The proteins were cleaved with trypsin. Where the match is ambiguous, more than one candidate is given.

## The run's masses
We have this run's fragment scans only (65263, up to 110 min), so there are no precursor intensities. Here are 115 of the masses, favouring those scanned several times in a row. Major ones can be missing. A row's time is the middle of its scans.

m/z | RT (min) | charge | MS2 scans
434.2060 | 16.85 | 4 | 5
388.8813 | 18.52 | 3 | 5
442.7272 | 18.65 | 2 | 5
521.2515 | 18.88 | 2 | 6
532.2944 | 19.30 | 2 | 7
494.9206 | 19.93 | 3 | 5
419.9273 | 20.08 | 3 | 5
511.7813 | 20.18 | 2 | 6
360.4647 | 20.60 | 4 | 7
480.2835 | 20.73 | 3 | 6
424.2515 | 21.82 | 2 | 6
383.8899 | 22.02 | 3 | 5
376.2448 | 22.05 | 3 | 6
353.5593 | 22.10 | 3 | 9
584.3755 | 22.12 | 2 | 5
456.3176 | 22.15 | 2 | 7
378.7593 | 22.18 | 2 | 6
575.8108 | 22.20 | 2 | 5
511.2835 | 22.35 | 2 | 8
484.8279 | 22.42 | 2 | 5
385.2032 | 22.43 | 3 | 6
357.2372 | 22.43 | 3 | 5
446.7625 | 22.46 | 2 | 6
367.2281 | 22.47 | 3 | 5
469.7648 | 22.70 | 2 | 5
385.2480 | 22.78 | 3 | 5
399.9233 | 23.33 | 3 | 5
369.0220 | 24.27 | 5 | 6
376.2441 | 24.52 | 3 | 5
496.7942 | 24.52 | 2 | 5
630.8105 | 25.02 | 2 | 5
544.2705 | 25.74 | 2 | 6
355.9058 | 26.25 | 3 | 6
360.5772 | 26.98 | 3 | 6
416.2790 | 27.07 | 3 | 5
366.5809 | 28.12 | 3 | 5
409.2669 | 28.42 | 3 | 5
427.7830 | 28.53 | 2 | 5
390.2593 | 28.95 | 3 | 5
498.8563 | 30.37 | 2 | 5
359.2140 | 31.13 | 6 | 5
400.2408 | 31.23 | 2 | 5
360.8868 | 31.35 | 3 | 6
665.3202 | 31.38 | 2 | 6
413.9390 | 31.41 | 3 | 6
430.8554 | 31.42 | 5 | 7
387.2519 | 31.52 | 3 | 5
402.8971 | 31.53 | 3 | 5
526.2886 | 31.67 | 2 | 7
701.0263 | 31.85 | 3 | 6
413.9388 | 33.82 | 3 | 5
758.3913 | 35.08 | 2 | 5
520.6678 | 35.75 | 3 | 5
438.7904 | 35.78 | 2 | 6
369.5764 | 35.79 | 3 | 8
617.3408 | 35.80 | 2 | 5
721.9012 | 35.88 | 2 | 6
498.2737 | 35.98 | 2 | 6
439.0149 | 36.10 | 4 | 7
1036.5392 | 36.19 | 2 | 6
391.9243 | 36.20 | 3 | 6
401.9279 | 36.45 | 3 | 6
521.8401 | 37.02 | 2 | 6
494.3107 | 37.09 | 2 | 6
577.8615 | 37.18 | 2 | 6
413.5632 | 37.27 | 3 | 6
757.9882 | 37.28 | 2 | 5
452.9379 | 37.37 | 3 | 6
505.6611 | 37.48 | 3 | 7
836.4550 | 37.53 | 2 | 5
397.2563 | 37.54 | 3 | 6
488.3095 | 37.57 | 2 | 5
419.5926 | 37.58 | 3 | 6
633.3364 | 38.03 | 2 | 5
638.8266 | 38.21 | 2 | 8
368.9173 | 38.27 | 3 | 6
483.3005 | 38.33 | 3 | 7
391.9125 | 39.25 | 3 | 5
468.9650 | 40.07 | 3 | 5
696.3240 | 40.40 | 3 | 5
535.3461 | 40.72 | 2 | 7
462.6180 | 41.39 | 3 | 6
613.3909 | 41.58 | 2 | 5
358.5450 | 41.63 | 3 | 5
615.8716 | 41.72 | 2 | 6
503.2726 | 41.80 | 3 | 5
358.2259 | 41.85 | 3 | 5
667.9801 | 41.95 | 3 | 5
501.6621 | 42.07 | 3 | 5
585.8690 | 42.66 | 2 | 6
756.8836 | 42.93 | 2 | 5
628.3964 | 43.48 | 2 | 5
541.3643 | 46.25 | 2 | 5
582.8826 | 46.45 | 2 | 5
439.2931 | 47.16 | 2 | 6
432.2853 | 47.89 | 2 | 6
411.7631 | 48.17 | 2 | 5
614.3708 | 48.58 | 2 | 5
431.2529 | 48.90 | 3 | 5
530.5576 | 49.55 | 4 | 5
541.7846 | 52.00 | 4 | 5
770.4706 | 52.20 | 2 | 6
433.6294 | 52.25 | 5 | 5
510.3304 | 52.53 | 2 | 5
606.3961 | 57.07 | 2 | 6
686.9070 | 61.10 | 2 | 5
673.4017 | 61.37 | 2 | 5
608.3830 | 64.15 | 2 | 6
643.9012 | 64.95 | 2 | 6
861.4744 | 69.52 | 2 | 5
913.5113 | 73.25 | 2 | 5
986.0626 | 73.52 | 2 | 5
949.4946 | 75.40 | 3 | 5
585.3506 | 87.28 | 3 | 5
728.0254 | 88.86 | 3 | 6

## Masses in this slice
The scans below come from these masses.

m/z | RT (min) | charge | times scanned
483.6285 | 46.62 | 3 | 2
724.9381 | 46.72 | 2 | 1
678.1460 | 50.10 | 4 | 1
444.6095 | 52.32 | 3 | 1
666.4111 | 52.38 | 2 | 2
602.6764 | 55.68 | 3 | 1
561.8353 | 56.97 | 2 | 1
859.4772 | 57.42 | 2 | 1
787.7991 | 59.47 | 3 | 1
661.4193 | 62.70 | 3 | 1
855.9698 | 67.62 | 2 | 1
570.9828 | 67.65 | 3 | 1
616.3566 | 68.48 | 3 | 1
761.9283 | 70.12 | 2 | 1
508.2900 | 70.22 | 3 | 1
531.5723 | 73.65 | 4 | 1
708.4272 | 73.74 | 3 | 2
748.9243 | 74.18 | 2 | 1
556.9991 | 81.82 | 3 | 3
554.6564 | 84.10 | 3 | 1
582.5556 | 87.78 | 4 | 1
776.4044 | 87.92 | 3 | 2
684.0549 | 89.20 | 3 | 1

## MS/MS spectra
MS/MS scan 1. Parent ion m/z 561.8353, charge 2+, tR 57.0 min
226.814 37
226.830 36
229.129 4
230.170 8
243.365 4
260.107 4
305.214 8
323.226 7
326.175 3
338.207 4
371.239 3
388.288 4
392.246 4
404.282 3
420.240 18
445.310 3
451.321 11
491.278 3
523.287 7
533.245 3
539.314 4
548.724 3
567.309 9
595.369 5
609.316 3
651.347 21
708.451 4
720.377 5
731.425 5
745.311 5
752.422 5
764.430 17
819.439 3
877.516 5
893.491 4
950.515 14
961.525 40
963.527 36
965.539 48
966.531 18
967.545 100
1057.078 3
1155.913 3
Peptide call: [+304.2071]-SMQLLAR, 80%
Interpreted peaks: 651.347 (b3) | 764.430 (b4) | 305.214 (intact tag) | 523.287 (b2) | 877.516 (b5) | 731.425 (y6) | 392.246 (b1) | 229.129 (y2-NH3)

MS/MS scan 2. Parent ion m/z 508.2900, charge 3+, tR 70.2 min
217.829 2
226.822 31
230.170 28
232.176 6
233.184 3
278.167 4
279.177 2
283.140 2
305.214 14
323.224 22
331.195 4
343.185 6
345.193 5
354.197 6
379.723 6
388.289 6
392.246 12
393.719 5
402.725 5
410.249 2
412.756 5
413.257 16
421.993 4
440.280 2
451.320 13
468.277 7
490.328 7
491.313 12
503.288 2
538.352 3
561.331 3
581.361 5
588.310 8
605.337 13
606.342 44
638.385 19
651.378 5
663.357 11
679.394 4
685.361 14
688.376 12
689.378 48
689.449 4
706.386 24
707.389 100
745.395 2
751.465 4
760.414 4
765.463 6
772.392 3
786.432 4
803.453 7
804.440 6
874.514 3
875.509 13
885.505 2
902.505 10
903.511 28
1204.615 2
Peptide call: [+304.2071]-YLGLSPNALDR, 90%
Interpreted peaks: 638.385 (b3) | 305.214 (intact tag) | 685.361 (y6) | 588.310 (y5) | 468.277 (b1) | 343.185 (y6 2+) | 581.361 (b2) | 751.465 (b4) | 772.392 (y7) | 440.280 (a1)

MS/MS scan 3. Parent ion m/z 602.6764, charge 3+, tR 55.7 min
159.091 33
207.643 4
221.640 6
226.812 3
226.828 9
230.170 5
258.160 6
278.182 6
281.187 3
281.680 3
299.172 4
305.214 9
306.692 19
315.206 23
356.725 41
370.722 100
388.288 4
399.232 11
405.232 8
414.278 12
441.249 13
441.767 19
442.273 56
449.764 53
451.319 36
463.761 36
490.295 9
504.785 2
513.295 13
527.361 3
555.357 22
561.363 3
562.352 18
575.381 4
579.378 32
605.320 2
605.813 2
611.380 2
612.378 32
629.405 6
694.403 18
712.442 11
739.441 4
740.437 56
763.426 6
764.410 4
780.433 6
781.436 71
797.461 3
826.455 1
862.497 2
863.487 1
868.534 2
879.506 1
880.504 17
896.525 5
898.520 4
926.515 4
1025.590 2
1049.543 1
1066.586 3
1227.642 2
Peptide call: [+304.2071]-HLGQWVSDQK[+304.2071], 99%
Interpreted peaks: 370.722 (b4 2+) | 781.436 (y4) | 442.273 (b1) | 740.437 (b4) | 463.761 (b5 2+) | 451.319 (y1) | 159.091 (imm W) | 579.378 (y2) | 612.378 (b3) | 555.357 (b2) | 306.692 (b3 2+) | 562.352 (y2-NH3) | 694.403 (y3) | 880.504 (y5) | 513.295 (b6 2+) | 414.278 (a1) | 712.442 (a4) | 305.214 (intact tag) | 278.182 (b2 2+) | 221.640 (b1 2+) | 763.426 (y4-H2O) | 764.410 (y4-NH3) | 926.515 (b5) | 299.172 (internal-LGQ) | 898.520 (a5) | 527.361 (a2) | 561.363 (y2-H2O) | 1066.586 (y6) | 281.680 (y2-NH3 2+) | 504.785 (b6-NH3 2+) | 862.497 (y5-H2O) | 1025.590 (b6) | 605.813 (b8-NH3 2+) | 605.320 (b8-H2O 2+) | 1227.642 (b8)

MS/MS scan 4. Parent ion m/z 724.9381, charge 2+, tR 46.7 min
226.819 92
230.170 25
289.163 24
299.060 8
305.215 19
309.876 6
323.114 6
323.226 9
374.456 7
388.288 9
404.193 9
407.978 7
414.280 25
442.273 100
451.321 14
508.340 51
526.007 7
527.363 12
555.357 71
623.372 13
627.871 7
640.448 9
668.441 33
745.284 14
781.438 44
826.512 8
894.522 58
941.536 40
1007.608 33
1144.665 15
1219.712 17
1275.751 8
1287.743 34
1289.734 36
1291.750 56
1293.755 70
Peptide call: [+304.2071]-HILGTDGK[+304.2071], 99%
Interpreted peaks: 442.273 (b1) | 555.357 (b2) | 894.522 (y6) | 508.340 (y2) | 781.438 (y5) | 941.536 (b6) | 668.441 (b3) | 1007.608 (y7) | 414.280 (a1) | 305.215 (intact tag) | 451.321 (y1) | 623.372 (y3) | 527.363 (a2) | 640.448 (a3) | 826.512 (b5)

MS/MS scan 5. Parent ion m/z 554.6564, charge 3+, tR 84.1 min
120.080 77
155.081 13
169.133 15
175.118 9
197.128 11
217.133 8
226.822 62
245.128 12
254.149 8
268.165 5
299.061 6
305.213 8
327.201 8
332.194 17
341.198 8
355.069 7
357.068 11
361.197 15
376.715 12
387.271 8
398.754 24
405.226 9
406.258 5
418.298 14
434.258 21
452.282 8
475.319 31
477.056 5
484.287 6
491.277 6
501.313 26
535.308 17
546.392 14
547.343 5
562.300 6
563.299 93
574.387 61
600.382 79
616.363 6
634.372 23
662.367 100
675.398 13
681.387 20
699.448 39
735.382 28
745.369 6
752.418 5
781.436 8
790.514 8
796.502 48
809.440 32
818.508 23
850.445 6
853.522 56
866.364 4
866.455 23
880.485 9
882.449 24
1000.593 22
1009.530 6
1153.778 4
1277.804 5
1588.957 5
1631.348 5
Peptide call: [+304.2071]-EEVFGPVVNLVR, 99%
Interpreted peaks: 662.367 (b3) | 563.299 (b2) | 600.382 (y5) | 120.080 (imm F) | 853.522 (y8) | 796.502 (y7) | 699.448 (y6) | 809.440 (b4) | 501.313 (y4) | 398.754 (y7 2+) | 634.372 (a3) | 866.455 (b5) | 1000.593 (y9) | 434.258 (b1) | 535.308 (a2) | 169.133 (internal-PV-CO) | 155.081 (internal-GP) | 197.128 (internal-PV) | 175.118 (y1) | 305.213 (intact tag) | 387.271 (y3) | 781.436 (a4) | 254.149 (internal-GPV) | 327.201 (internal-VNL) | 484.287 (y4-NH3) | 406.258 (a1)

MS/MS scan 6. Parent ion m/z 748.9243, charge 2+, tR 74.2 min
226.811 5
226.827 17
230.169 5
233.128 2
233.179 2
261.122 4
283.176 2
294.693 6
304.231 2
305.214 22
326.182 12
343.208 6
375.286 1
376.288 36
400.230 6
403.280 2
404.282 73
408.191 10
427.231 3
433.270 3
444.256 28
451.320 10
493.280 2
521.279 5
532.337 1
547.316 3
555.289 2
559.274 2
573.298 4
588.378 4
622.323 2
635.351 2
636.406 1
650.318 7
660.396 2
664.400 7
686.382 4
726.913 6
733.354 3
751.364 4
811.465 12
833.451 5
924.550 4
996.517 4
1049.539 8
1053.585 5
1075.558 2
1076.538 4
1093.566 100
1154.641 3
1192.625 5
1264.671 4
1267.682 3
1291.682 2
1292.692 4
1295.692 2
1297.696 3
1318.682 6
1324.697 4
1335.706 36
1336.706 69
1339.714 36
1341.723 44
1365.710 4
Peptide call: [+304.2071]-VPYFIETPAR, 99%
Interpreted peaks: 1093.566 (y9) | 404.282 (b1) | 376.288 (a1) | 444.256 (y4) | 305.214 (intact tag) | 811.465 (b4) | 326.182 (y3-NH3) | 408.191 (internal-PYF) | 664.400 (b3) | 650.318 (internal-PYFIE) | 343.208 (y3) | 1053.585 (b6) | 833.451 (y7) | 521.279 (internal-PYFI) | 1076.538 (y9-NH3) | 751.364 (internal-PYFIET) | 924.550 (b5) | 686.382 (y6) | 573.298 (y5) | 261.122 (internal-PY) | 996.517 (y8) | 1154.641 (b7) | 427.231 (y4-NH3) | 1075.558 (y9-H2O) | 233.128 (internal-PY-CO) | 555.289 (y5-H2O) | 636.406 (a3)

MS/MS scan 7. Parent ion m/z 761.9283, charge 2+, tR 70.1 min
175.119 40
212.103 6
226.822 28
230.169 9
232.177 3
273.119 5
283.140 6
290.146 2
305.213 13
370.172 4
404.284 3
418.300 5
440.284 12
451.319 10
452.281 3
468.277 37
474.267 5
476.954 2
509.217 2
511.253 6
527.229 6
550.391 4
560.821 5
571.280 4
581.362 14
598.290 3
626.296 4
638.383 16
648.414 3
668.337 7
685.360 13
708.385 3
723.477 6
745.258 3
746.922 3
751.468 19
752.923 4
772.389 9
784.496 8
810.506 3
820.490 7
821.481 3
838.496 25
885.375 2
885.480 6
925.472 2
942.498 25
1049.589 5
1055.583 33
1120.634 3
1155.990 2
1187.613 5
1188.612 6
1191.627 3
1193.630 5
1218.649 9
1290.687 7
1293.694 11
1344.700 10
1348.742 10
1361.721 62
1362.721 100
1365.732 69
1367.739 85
The same neutral mass as scan 2, in a different charge state and at about the same time. The peaks in common include scan 2's b1, b2, b3, b4, y6 and y7.
Peptide call: [+304.2071]-YLGLSPNALDR, 99%
Interpreted peaks: 175.119 (y1) | 468.277 (b1) | 1055.583 (y10) | 942.498 (y9) | 838.496 (b5) | 751.468 (b4) | 638.383 (b3) | 581.362 (b2) | 685.360 (y6) | 305.213 (intact tag) | 440.284 (a1) | 1348.742 (b10) | 772.389 (y7) | 668.337 (y6-NH3) | 820.490 (b5-H2O) | 723.477 (a4) | 885.480 (y8) | 511.253 (internal-PNALD) | 283.140 (internal-PNA) | 474.267 (y4) | 1049.589 (b7) | 273.119 (y2-NH3) | 370.172 (internal-SPNA) | 752.923 (precursor-H2O 2+) | 571.280 (y5-NH3) | 1120.634 (b8) | 810.506 (a5) | 925.472 (y9-NH3) | 290.146 (y2)

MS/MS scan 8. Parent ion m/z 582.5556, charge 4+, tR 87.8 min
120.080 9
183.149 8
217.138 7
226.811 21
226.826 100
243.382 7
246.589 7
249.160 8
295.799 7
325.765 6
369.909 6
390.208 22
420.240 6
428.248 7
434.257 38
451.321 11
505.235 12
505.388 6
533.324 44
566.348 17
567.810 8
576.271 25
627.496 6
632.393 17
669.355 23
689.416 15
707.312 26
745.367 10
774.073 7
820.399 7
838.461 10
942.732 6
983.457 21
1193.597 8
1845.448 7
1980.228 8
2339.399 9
Peptide call: [+304.2071]-EVVGPSFNPIYIMADSGAR, 99%
Interpreted peaks: 533.324 (b2) | 434.257 (b1) | 707.312 (y7) | 576.271 (y6) | 390.208 (y4) | 983.457 (y9) | 632.393 (b3) | 689.416 (b4) | 505.235 (y5) | 120.080 (imm F) | 1193.597 (y11) | 820.399 (y8)

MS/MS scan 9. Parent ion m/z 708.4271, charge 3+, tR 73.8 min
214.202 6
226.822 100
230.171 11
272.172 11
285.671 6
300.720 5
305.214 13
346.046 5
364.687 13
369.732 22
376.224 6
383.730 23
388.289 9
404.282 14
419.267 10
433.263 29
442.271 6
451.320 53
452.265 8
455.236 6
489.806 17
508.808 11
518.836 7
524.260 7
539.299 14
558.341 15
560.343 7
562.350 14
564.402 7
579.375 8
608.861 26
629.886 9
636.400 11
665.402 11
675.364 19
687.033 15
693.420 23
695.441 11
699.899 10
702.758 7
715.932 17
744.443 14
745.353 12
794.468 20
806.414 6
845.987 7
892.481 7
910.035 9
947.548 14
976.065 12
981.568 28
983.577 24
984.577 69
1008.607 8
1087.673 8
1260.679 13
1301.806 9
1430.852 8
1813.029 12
Peptide call: [+304.2071]-ALREELVTLTGGQK[+304.2071], 99%
Interpreted peaks: 451.320 (y1) | 608.861 (b8 2+) | 693.420 (y4) | 794.468 (y5) | 715.932 (b10 2+) | 558.341 (b7 2+) | 744.443 (b11 2+) | 562.350 (y2-NH3) | 305.214 (intact tag) | 665.402 (b9 2+) | 508.808 (b6 2+) | 636.400 (y3) | 1008.607 (y7) | 579.375 (y2) | 452.265 (b5 2+) | 1430.852 (b10) | 702.758 (precursor-NH3 3+)

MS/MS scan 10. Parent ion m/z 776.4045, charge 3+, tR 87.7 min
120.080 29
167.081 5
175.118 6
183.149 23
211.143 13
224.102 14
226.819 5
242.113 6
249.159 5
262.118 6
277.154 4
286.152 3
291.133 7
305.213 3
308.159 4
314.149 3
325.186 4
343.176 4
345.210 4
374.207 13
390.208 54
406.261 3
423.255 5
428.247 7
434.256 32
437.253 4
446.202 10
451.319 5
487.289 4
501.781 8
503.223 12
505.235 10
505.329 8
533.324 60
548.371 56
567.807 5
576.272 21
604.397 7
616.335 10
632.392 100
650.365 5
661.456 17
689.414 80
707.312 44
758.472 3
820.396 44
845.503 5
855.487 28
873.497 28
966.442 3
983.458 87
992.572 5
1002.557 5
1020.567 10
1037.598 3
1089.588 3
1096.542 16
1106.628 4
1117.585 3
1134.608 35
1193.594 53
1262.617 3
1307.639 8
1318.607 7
Same neutral mass as scan 8, in a different charge state and at about the same time. Shared peaks include that scan's b4, y4, y5, y6, y7, y8, y9 and y11.
Peptide call: [+304.2071]-EVVGPSFNPIYIMADSGAR, 99%
Interpreted peaks: 632.392 (b3) | 983.458 (y9) | 689.414 (b4) | 533.324 (b2) | 390.208 (y4) | 1193.594 (y11) | 820.396 (y8) | 707.312 (y7) | 1134.608 (b8) | 434.256 (b1) | 120.080 (imm F) | 873.497 (b6) | 855.487 (b6-H2O) | 183.149 (internal-PI-CO) | 576.272 (y6) | 1096.542 (y10) | 224.102 (internal-GPS-H2O) | 374.207 (internal-PIY) | 211.143 (internal-PI) | 446.202 (internal-PSFN) | 505.235 (y5) | 1020.567 (b7) | 1307.639 (y12) | 505.329 (a2) | 604.397 (a3) | 175.118 (y1) | 242.113 (internal-GPS) | 262.118 (internal-FN) | 1002.557 (b7-H2O) | 249.159 (internal-IY-CO) | 992.572 (a7) | 845.503 (a6) | 277.154 (internal-IY) | 325.186 (internal-NPI) | 487.289 (internal-PIYI) | 406.261 (a1) | 305.213 (intact tag) | 286.152 (y3-NH3) | 1117.585 (b8-NH3)

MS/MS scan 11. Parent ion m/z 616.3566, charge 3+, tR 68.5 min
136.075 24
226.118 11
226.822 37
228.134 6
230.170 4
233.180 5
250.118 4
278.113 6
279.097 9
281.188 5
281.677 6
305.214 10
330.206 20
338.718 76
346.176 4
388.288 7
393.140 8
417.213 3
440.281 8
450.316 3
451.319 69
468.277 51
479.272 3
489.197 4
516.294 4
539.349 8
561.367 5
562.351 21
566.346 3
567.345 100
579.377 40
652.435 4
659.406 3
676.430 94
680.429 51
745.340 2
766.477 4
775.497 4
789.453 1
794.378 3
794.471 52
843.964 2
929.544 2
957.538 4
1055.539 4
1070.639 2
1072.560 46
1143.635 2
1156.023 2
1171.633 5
Peptide call: [+304.2071]-YVLNYDVPQK[+304.2071], 99%
Interpreted peaks: 567.345 (b2) | 676.430 (y3) | 338.718 (y3 2+) | 451.319 (y1) | 794.471 (b4) | 468.277 (b1) | 680.429 (b3) | 1072.560 (b6) | 579.377 (y2) | 136.075 (imm Y) | 562.351 (y2-NH3) | 330.206 (y3-NH3 2+) | 226.118 (internal-PQ) | 305.214 (intact tag) | 279.097 (internal-YD) | 440.281 (a1) | 393.140 (internal-NYD) | 539.349 (a2) | 281.677 (y2-NH3 2+) | 278.113 (internal-NY) | 228.134 (internal-LN) | 561.367 (y2-H2O) | 1171.633 (b7) | 1055.539 (b6-NH3) | 250.118 (internal-NY-CO) | 775.497 (y4) | 652.435 (a3) | 957.538 (b5) | 766.477 (a4) | 659.406 (y3-NH3) | 929.544 (a5) | 1143.635 (a7)

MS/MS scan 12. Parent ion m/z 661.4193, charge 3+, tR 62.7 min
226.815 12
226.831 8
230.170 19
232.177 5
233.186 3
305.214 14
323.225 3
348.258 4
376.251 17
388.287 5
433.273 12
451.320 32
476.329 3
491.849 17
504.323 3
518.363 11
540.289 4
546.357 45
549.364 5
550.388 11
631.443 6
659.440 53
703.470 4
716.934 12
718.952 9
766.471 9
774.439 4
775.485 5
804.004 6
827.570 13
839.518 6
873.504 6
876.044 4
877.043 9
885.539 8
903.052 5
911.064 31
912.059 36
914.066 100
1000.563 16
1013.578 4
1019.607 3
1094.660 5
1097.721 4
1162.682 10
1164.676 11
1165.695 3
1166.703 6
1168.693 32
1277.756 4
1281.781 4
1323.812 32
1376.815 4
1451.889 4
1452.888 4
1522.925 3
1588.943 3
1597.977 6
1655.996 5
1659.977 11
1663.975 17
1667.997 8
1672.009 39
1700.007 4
Peptide call: [+304.2071]-AGLLPEDK[+304.2071]VK[+304.2071], 99%
Interpreted peaks: 659.440 (b4) | 546.357 (b3) | 1323.812 (y6) | 451.320 (y1) | 376.251 (b1) | 491.849 (y3 2+) | 1000.563 (b7) | 305.214 (intact tag) | 716.934 (b8 2+) | 433.273 (b2) | 550.388 (y2) | 518.363 (a3) | 766.471 (b9 2+) | 718.952 (y7 2+) | 885.539 (b6) | 873.504 (internal-PEDK[+304.2071]V) | 804.004 (y9 2+) | 631.443 (a4) | 549.364 (y4 2+) | 348.258 (a1) | 1097.721 (y4)

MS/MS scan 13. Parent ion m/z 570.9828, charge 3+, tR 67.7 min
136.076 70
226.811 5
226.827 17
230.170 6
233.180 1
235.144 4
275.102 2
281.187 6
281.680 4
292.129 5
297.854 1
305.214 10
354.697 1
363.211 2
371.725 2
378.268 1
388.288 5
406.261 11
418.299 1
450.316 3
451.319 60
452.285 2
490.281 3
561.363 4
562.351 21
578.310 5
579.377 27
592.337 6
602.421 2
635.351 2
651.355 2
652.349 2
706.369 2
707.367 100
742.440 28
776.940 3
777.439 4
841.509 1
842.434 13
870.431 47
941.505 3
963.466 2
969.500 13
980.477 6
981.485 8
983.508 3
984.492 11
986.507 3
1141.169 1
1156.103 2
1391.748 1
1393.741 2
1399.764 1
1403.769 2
Peptide call: [+304.2071]-TWDYVYQK[+304.2071], 99%
Interpreted peaks: 707.367 (b3) | 136.076 (imm Y) | 451.319 (y1) | 870.431 (b4) | 742.440 (y3) | 579.377 (y2) | 562.351 (y2-NH3) | 969.500 (b5) | 842.434 (a4) | 406.261 (b1) | 305.214 (intact tag) | 592.337 (b2) | 292.129 (internal-YQ) | 561.363 (y2-H2O) | 281.680 (y2-NH3 2+) | 941.505 (a5) | 371.725 (y3 2+) | 363.211 (y3-NH3 2+) | 841.509 (y4) | 378.268 (a1)

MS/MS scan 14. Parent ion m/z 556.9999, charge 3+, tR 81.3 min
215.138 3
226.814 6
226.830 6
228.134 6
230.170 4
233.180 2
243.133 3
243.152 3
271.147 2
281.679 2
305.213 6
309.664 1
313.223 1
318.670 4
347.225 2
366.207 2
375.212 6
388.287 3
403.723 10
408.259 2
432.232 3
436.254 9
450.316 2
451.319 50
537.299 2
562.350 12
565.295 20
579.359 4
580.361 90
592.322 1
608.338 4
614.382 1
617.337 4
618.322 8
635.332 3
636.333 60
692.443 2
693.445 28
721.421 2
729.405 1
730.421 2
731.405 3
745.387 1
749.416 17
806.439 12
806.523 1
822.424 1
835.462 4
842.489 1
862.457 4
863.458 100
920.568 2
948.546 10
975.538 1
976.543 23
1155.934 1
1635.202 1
Peptide call: [+304.2071]-MEALGGLIEK[+304.2071], 99%
Interpreted peaks: 863.458 (b6) | 580.361 (y2) | 636.333 (b3) | 451.319 (y1) | 693.445 (y3) | 976.543 (b7) | 565.295 (b2) | 749.416 (b4) | 806.439 (b5) | 562.350 (y2-H2O) | 948.546 (a7) | 436.254 (b1) | 618.322 (b3-H2O) | 305.213 (intact tag) | 228.134 (internal-LGG) | 608.338 (a3) | 835.462 (a6) | 243.133 (internal-IE) | 731.405 (b4-H2O) | 215.138 (internal-IE-CO) | 721.421 (a4) | 537.299 (a2) | 920.568 (y6) | 281.679 (y2-H2O 2+) | 408.259 (a1) | 347.225 (y3 2+) | 806.523 (y4)

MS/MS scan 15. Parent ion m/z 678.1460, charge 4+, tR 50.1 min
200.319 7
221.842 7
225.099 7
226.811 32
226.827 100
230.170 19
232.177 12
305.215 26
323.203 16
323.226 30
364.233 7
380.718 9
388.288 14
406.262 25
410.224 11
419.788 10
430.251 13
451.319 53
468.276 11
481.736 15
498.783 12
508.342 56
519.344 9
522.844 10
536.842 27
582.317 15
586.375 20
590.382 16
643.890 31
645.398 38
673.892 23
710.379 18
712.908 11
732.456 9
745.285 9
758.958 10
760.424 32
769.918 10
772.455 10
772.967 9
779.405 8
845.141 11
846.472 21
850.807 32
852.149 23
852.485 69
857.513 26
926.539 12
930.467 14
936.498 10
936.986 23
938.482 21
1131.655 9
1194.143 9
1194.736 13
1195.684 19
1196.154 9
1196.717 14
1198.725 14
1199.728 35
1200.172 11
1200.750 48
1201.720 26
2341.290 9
Peptide call: [+304.2071]-TK[+304.2071]PHVN[+0.9840]VGTIGHVDHGK[+304.2071], 99%
Interpreted peaks: 508.342 (y2) | 451.319 (y1) | 645.398 (y3) | 760.424 (y4) | 643.890 (b6 2+) | 536.842 (b4 2+) | 857.513 (b11 2+) | 305.215 (intact tag) | 406.262 (b1) | 673.892 (precursor-NH3 4+) | 586.375 (b5 2+) | 323.203 (y3 2+) | 430.251 (y5 2+) | 498.783 (y6 2+) | 936.498 (y15 2+) | 772.455 (b9 2+) | 419.788 (b2 2+) | 769.918 (y12 2+) | 380.718 (y4 2+)

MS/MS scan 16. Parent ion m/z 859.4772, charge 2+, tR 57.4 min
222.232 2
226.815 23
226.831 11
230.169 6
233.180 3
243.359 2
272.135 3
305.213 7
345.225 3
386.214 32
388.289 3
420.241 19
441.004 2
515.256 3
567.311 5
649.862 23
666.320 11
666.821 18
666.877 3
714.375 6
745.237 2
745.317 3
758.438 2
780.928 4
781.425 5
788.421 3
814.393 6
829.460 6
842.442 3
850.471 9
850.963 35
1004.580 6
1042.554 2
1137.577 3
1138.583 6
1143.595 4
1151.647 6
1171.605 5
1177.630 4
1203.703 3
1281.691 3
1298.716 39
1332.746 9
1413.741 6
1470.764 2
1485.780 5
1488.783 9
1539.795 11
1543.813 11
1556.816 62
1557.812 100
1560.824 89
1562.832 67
Peptide call: [+304.2071]-DFFGK[+304.2071]EPNR, 99%
Interpreted peaks: 1298.716 (y8) | 850.963 (precursor-NH3 2+) | 386.214 (y3) | 649.862 (y8 2+) | 420.241 (b1) | 1332.746 (b6) | 850.471 (precursor-H2O 2+) | 305.213 (intact tag) | 1151.647 (y7) | 1004.580 (y6) | 714.375 (b3) | 567.311 (b2) | 1203.703 (b5) | 1281.691 (y8-NH3) | 666.877 (b6 2+) | 515.256 (y4) | 272.135 (y2-NH3)

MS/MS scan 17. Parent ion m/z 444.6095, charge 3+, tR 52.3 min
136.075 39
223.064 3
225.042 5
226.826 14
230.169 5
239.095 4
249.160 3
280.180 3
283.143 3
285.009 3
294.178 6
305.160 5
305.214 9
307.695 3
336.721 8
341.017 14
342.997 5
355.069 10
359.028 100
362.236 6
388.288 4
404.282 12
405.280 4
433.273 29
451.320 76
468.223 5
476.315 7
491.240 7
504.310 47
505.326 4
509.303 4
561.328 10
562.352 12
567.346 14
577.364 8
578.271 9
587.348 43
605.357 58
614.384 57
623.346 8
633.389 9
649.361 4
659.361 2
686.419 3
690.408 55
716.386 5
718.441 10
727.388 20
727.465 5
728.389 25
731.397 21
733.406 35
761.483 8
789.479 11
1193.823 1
Peptide call: [+304.2071]-GAATLYK[+304.2071], 98%
Interpreted peaks: 451.320 (y1) | 605.357 (b4) | 614.384 (y2) | 504.310 (b3) | 587.348 (b4-H2O) | 136.075 (imm Y) | 433.273 (b2) | 718.441 (b5) | 305.214 (intact tag) | 577.364 (a4) | 476.315 (a3) | 362.236 (b1) | 727.465 (y3) | 405.280 (a2) | 307.695 (y2 2+)

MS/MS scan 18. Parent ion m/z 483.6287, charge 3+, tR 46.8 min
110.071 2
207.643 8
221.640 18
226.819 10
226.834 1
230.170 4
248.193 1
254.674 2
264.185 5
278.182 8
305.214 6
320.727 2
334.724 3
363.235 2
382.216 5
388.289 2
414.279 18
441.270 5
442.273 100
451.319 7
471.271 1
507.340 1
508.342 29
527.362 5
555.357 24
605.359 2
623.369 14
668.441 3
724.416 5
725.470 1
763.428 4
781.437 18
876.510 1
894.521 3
The same neutral mass as scan 4, at another charge and at about the same time. Recurring here: that scan's b1, b2, b3, y1, y2, y3, y5 and y6.
Peptide call: [+304.2071]-HILGTDGK[+304.2071], 99%
Interpreted peaks: 442.273 (b1) | 508.342 (y2) | 555.357 (b2) | 781.437 (y5) | 414.279 (a1) | 221.640 (b1 2+) | 623.369 (y3) | 278.182 (b2 2+) | 451.319 (y1) | 305.214 (intact tag) | 724.416 (y4) | 527.362 (a2) | 382.216 (y5-H2O 2+) | 763.428 (y5-H2O) | 894.521 (y6) | 668.441 (b3) | 334.724 (b3 2+) | 363.235 (b4 2+) | 110.071 (imm H) | 605.359 (y3-H2O) | 254.674 (y2 2+) | 471.271 (b6 2+) | 725.470 (b4) | 876.510 (y6-H2O)

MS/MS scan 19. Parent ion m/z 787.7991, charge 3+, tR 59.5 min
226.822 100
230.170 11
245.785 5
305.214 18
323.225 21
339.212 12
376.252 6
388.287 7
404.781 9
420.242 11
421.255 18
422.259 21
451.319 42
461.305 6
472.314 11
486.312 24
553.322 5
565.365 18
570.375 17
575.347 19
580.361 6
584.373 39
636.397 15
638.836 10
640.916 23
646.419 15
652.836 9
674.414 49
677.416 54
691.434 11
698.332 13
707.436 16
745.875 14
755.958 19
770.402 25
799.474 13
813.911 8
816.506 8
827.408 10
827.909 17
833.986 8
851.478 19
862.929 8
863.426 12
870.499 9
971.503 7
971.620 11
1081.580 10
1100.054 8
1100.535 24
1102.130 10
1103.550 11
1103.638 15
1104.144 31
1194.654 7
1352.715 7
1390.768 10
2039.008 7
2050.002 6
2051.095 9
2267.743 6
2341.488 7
Peptide call: [+304.2071]-AK[+304.2071]YPVLTESSPEK[+304.2071], 99%
Interpreted peaks: 677.416 (y3) | 451.319 (y1) | 584.373 (b5 2+) | 486.312 (b3 2+) | 640.916 (b6 2+) | 851.478 (y5) | 755.958 (b8 2+) | 305.214 (intact tag) | 799.474 (b9 2+) | 339.212 (y3 2+) | 971.620 (b3) | 691.434 (b7 2+) | 1390.768 (y10) | 1081.580 (y7) | 404.781 (b2 2+) | 833.986 (b10-H2O 2+) | 1194.654 (y8) | 376.252 (b1) | 580.361 (y2)

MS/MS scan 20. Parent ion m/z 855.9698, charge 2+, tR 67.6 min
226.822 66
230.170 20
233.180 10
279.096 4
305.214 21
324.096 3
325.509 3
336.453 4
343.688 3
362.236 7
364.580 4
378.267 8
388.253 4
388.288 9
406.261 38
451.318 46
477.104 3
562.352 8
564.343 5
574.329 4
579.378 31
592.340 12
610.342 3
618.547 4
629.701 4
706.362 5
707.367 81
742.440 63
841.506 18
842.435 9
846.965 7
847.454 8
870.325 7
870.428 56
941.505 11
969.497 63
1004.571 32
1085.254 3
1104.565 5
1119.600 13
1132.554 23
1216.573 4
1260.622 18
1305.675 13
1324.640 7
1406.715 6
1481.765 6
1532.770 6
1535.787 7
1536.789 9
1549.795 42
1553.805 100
Same neutral mass as scan 13, in a different charge state and at about the same time. Recurring here: scan 13's b2, b3, b4, b5, y1, y2, y3 and y4.
Peptide call: [+304.2071]-TWDYVYQK[+304.2071], 99%
Interpreted peaks: 707.367 (b3) | 742.440 (y3) | 969.497 (b5) | 870.428 (b4) | 451.318 (y1) | 406.261 (b1) | 1004.571 (y5) | 579.378 (y2) | 1132.554 (b6) | 305.214 (intact tag) | 1260.622 (b7) | 841.506 (y4) | 1305.675 (y7) | 1119.600 (y6) | 592.340 (b2) | 941.505 (a5) | 842.435 (a4) | 378.267 (a1) | 847.454 (precursor-NH3 2+) | 562.352 (y2-NH3) | 846.965 (precursor-H2O 2+) | 1104.565 (a6) | 564.343 (a2) | 279.096 (internal-DY) | 574.329 (b2-H2O)

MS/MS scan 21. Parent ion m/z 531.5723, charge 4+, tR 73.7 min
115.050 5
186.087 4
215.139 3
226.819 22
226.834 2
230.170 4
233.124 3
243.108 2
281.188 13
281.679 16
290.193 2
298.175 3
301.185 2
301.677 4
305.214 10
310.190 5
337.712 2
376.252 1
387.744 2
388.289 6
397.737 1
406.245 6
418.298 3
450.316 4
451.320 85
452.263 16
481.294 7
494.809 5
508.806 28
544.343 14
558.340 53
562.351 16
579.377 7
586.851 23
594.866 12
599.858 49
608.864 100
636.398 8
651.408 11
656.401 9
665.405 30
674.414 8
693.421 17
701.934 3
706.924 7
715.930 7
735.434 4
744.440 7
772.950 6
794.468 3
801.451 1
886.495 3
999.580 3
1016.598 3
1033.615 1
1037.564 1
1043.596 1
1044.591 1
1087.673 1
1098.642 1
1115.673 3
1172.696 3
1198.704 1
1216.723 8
Same neutral mass as scan 9, at another charge and at about the same time. Shared peaks include that scan's b9 2+, b10 2+, b11 2+, y1, y2, y3, y4 and y5.
Peptide call: [+304.2071]-ALREELVTLTGGQK[+304.2071], 99%
Interpreted peaks: 608.864 (b8 2+) | 451.320 (y1) | 558.340 (b7 2+) | 599.858 (b8-H2O 2+) | 665.405 (b9 2+) | 508.806 (b6 2+) | 693.421 (y4) | 281.679 (y2-NH3 2+) | 452.263 (b5 2+) | 562.351 (y2-NH3) | 305.214 (intact tag) | 656.401 (b9-H2O 2+) | 636.398 (y3) | 1216.723 (b8) | 706.924 (b10-H2O 2+) | 579.377 (y2) | 744.440 (b11 2+) | 715.930 (b10 2+) | 772.950 (b12 2+) | 310.190 (y3-NH3 2+) | 115.050 (internal-GG) | 186.087 (internal-GQ) | 735.434 (b11-H2O 2+) | 886.495 (b5-NH3) | 794.468 (y5) | 1016.598 (b6) | 1115.673 (b7) | 215.139 (internal-TL) | 999.580 (b6-NH3) | 290.193 (y2 2+) | 387.744 (b4 2+) | 243.108 (internal-GGQ) | 1198.704 (b8-H2O) | 376.252 (b1) | 397.737 (y5 2+) | 1087.673 (a7) | 1098.642 (b7-NH3)

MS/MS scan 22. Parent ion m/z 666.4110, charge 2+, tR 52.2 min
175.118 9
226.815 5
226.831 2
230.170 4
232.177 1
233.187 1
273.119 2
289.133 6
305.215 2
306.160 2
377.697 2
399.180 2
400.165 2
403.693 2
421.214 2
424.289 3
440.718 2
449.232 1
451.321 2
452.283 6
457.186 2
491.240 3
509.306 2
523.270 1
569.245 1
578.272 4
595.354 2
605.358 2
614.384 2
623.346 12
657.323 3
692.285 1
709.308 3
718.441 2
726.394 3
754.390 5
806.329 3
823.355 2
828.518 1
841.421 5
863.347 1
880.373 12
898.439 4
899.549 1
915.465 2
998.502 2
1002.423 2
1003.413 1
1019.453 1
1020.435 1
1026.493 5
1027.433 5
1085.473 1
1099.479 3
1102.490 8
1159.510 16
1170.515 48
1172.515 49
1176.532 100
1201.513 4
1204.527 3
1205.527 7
The same neutral mass as scan 17, in a different charge state and at about the same time. Shared peaks include scan 17's b4, b5, y1 and y2.
Peptide call: [+304.2071]-GAATLYK[+304.2071], 90%
Interpreted peaks: 305.215 (intact tag) | 605.358 (b4) | 614.384 (y2) | 451.321 (y1) | 718.441 (b5) | 899.549 (y5) | 828.518 (y4)
Probable co-eluting peptide: [+304.2071]-FGNMSGQMR, charge 2, m/z 666.33; its peaks: 175.118 (y1) | 306.160 (y2) | 491.240 (y4) | 509.306 (b2) | 578.272 (y5) | 623.346 (b3) | 709.308 (y6) | 754.390 (b4) | 823.355 (y7) | 841.421 (b5) | 880.373 (y8) | 898.439 (b6)

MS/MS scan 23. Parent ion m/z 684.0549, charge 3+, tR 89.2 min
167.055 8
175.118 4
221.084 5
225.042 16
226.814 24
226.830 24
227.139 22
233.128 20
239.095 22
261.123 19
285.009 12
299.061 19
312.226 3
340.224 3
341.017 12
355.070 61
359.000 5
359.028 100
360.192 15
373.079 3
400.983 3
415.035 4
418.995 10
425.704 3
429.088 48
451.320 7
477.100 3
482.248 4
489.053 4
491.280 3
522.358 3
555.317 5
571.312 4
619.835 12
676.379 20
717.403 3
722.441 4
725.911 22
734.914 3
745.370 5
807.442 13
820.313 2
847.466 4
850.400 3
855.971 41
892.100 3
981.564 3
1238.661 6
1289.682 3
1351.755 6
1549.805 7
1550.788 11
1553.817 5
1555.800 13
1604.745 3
Peptide call: [+42.0106]-ALIPYVIEQTSK[+304.2071]GER, 99%
Interpreted peaks: 855.971 (y12 2+) | 227.139 (b2) | 725.911 (y10 2+) | 676.379 (y9 2+) | 360.192 (internal-PYV) | 807.442 (y11 2+) | 619.835 (y8 2+) | 1351.755 (y9) | 1238.661 (y8) | 555.317 (y7 2+) | 175.118 (y1) | 847.466 (y12-NH3 2+) | 312.226 (a3) | 981.564 (y6) | 717.403 (y10-NH3 2+) | 491.280 (y6 2+) | 340.224 (b3)

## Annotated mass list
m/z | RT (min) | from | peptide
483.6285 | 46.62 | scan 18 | [+304.2071]-HILGTDGK[+304.2071]
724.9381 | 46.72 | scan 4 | [+304.2071]-HILGTDGK[+304.2071]
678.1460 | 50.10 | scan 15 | [+304.2071]-TK[+304.2071]PHVN[+0.9840]VGTIGHVDHGK[+304.2071]
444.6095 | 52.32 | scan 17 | [+304.2071]-GAATLYK[+304.2071]
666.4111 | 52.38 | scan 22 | [+304.2071]-GAATLYK[+304.2071]
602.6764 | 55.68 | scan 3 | [+304.2071]-HLGQWVSDQK[+304.2071]
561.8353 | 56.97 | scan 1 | [+304.2071]-SMQLLAR (uncertain)
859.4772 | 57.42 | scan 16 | [+304.2071]-DFFGK[+304.2071]EPNR
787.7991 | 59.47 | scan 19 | [+304.2071]-AK[+304.2071]YPVLTESSPEK[+304.2071]
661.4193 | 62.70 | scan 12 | [+304.2071]-AGLLPEDK[+304.2071]VK[+304.2071]
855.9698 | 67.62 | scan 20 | [+304.2071]-TWDYVYQK[+304.2071]
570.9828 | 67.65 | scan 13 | [+304.2071]-TWDYVYQK[+304.2071]
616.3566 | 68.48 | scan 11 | [+304.2071]-YVLNYDVPQK[+304.2071]
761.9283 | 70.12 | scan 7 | [+304.2071]-YLGLSPNALDR
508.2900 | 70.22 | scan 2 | [+304.2071]-YLGLSPNALDR
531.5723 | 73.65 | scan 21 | [+304.2071]-ALREELVTLTGGQK[+304.2071]
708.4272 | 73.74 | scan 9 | [+304.2071]-ALREELVTLTGGQK[+304.2071]
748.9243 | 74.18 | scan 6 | [+304.2071]-VPYFIETPAR
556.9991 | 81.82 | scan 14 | [+304.2071]-MEALGGLIEK[+304.2071]
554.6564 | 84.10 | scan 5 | [+304.2071]-EEVFGPVVNLVR
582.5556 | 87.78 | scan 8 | [+304.2071]-EVVGPSFNPIYIMADSGAR
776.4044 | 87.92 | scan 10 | [+304.2071]-EVVGPSFNPIYIMADSGAR
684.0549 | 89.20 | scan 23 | [+42.0106]-ALIPYVIEQTSK[+304.2071]GER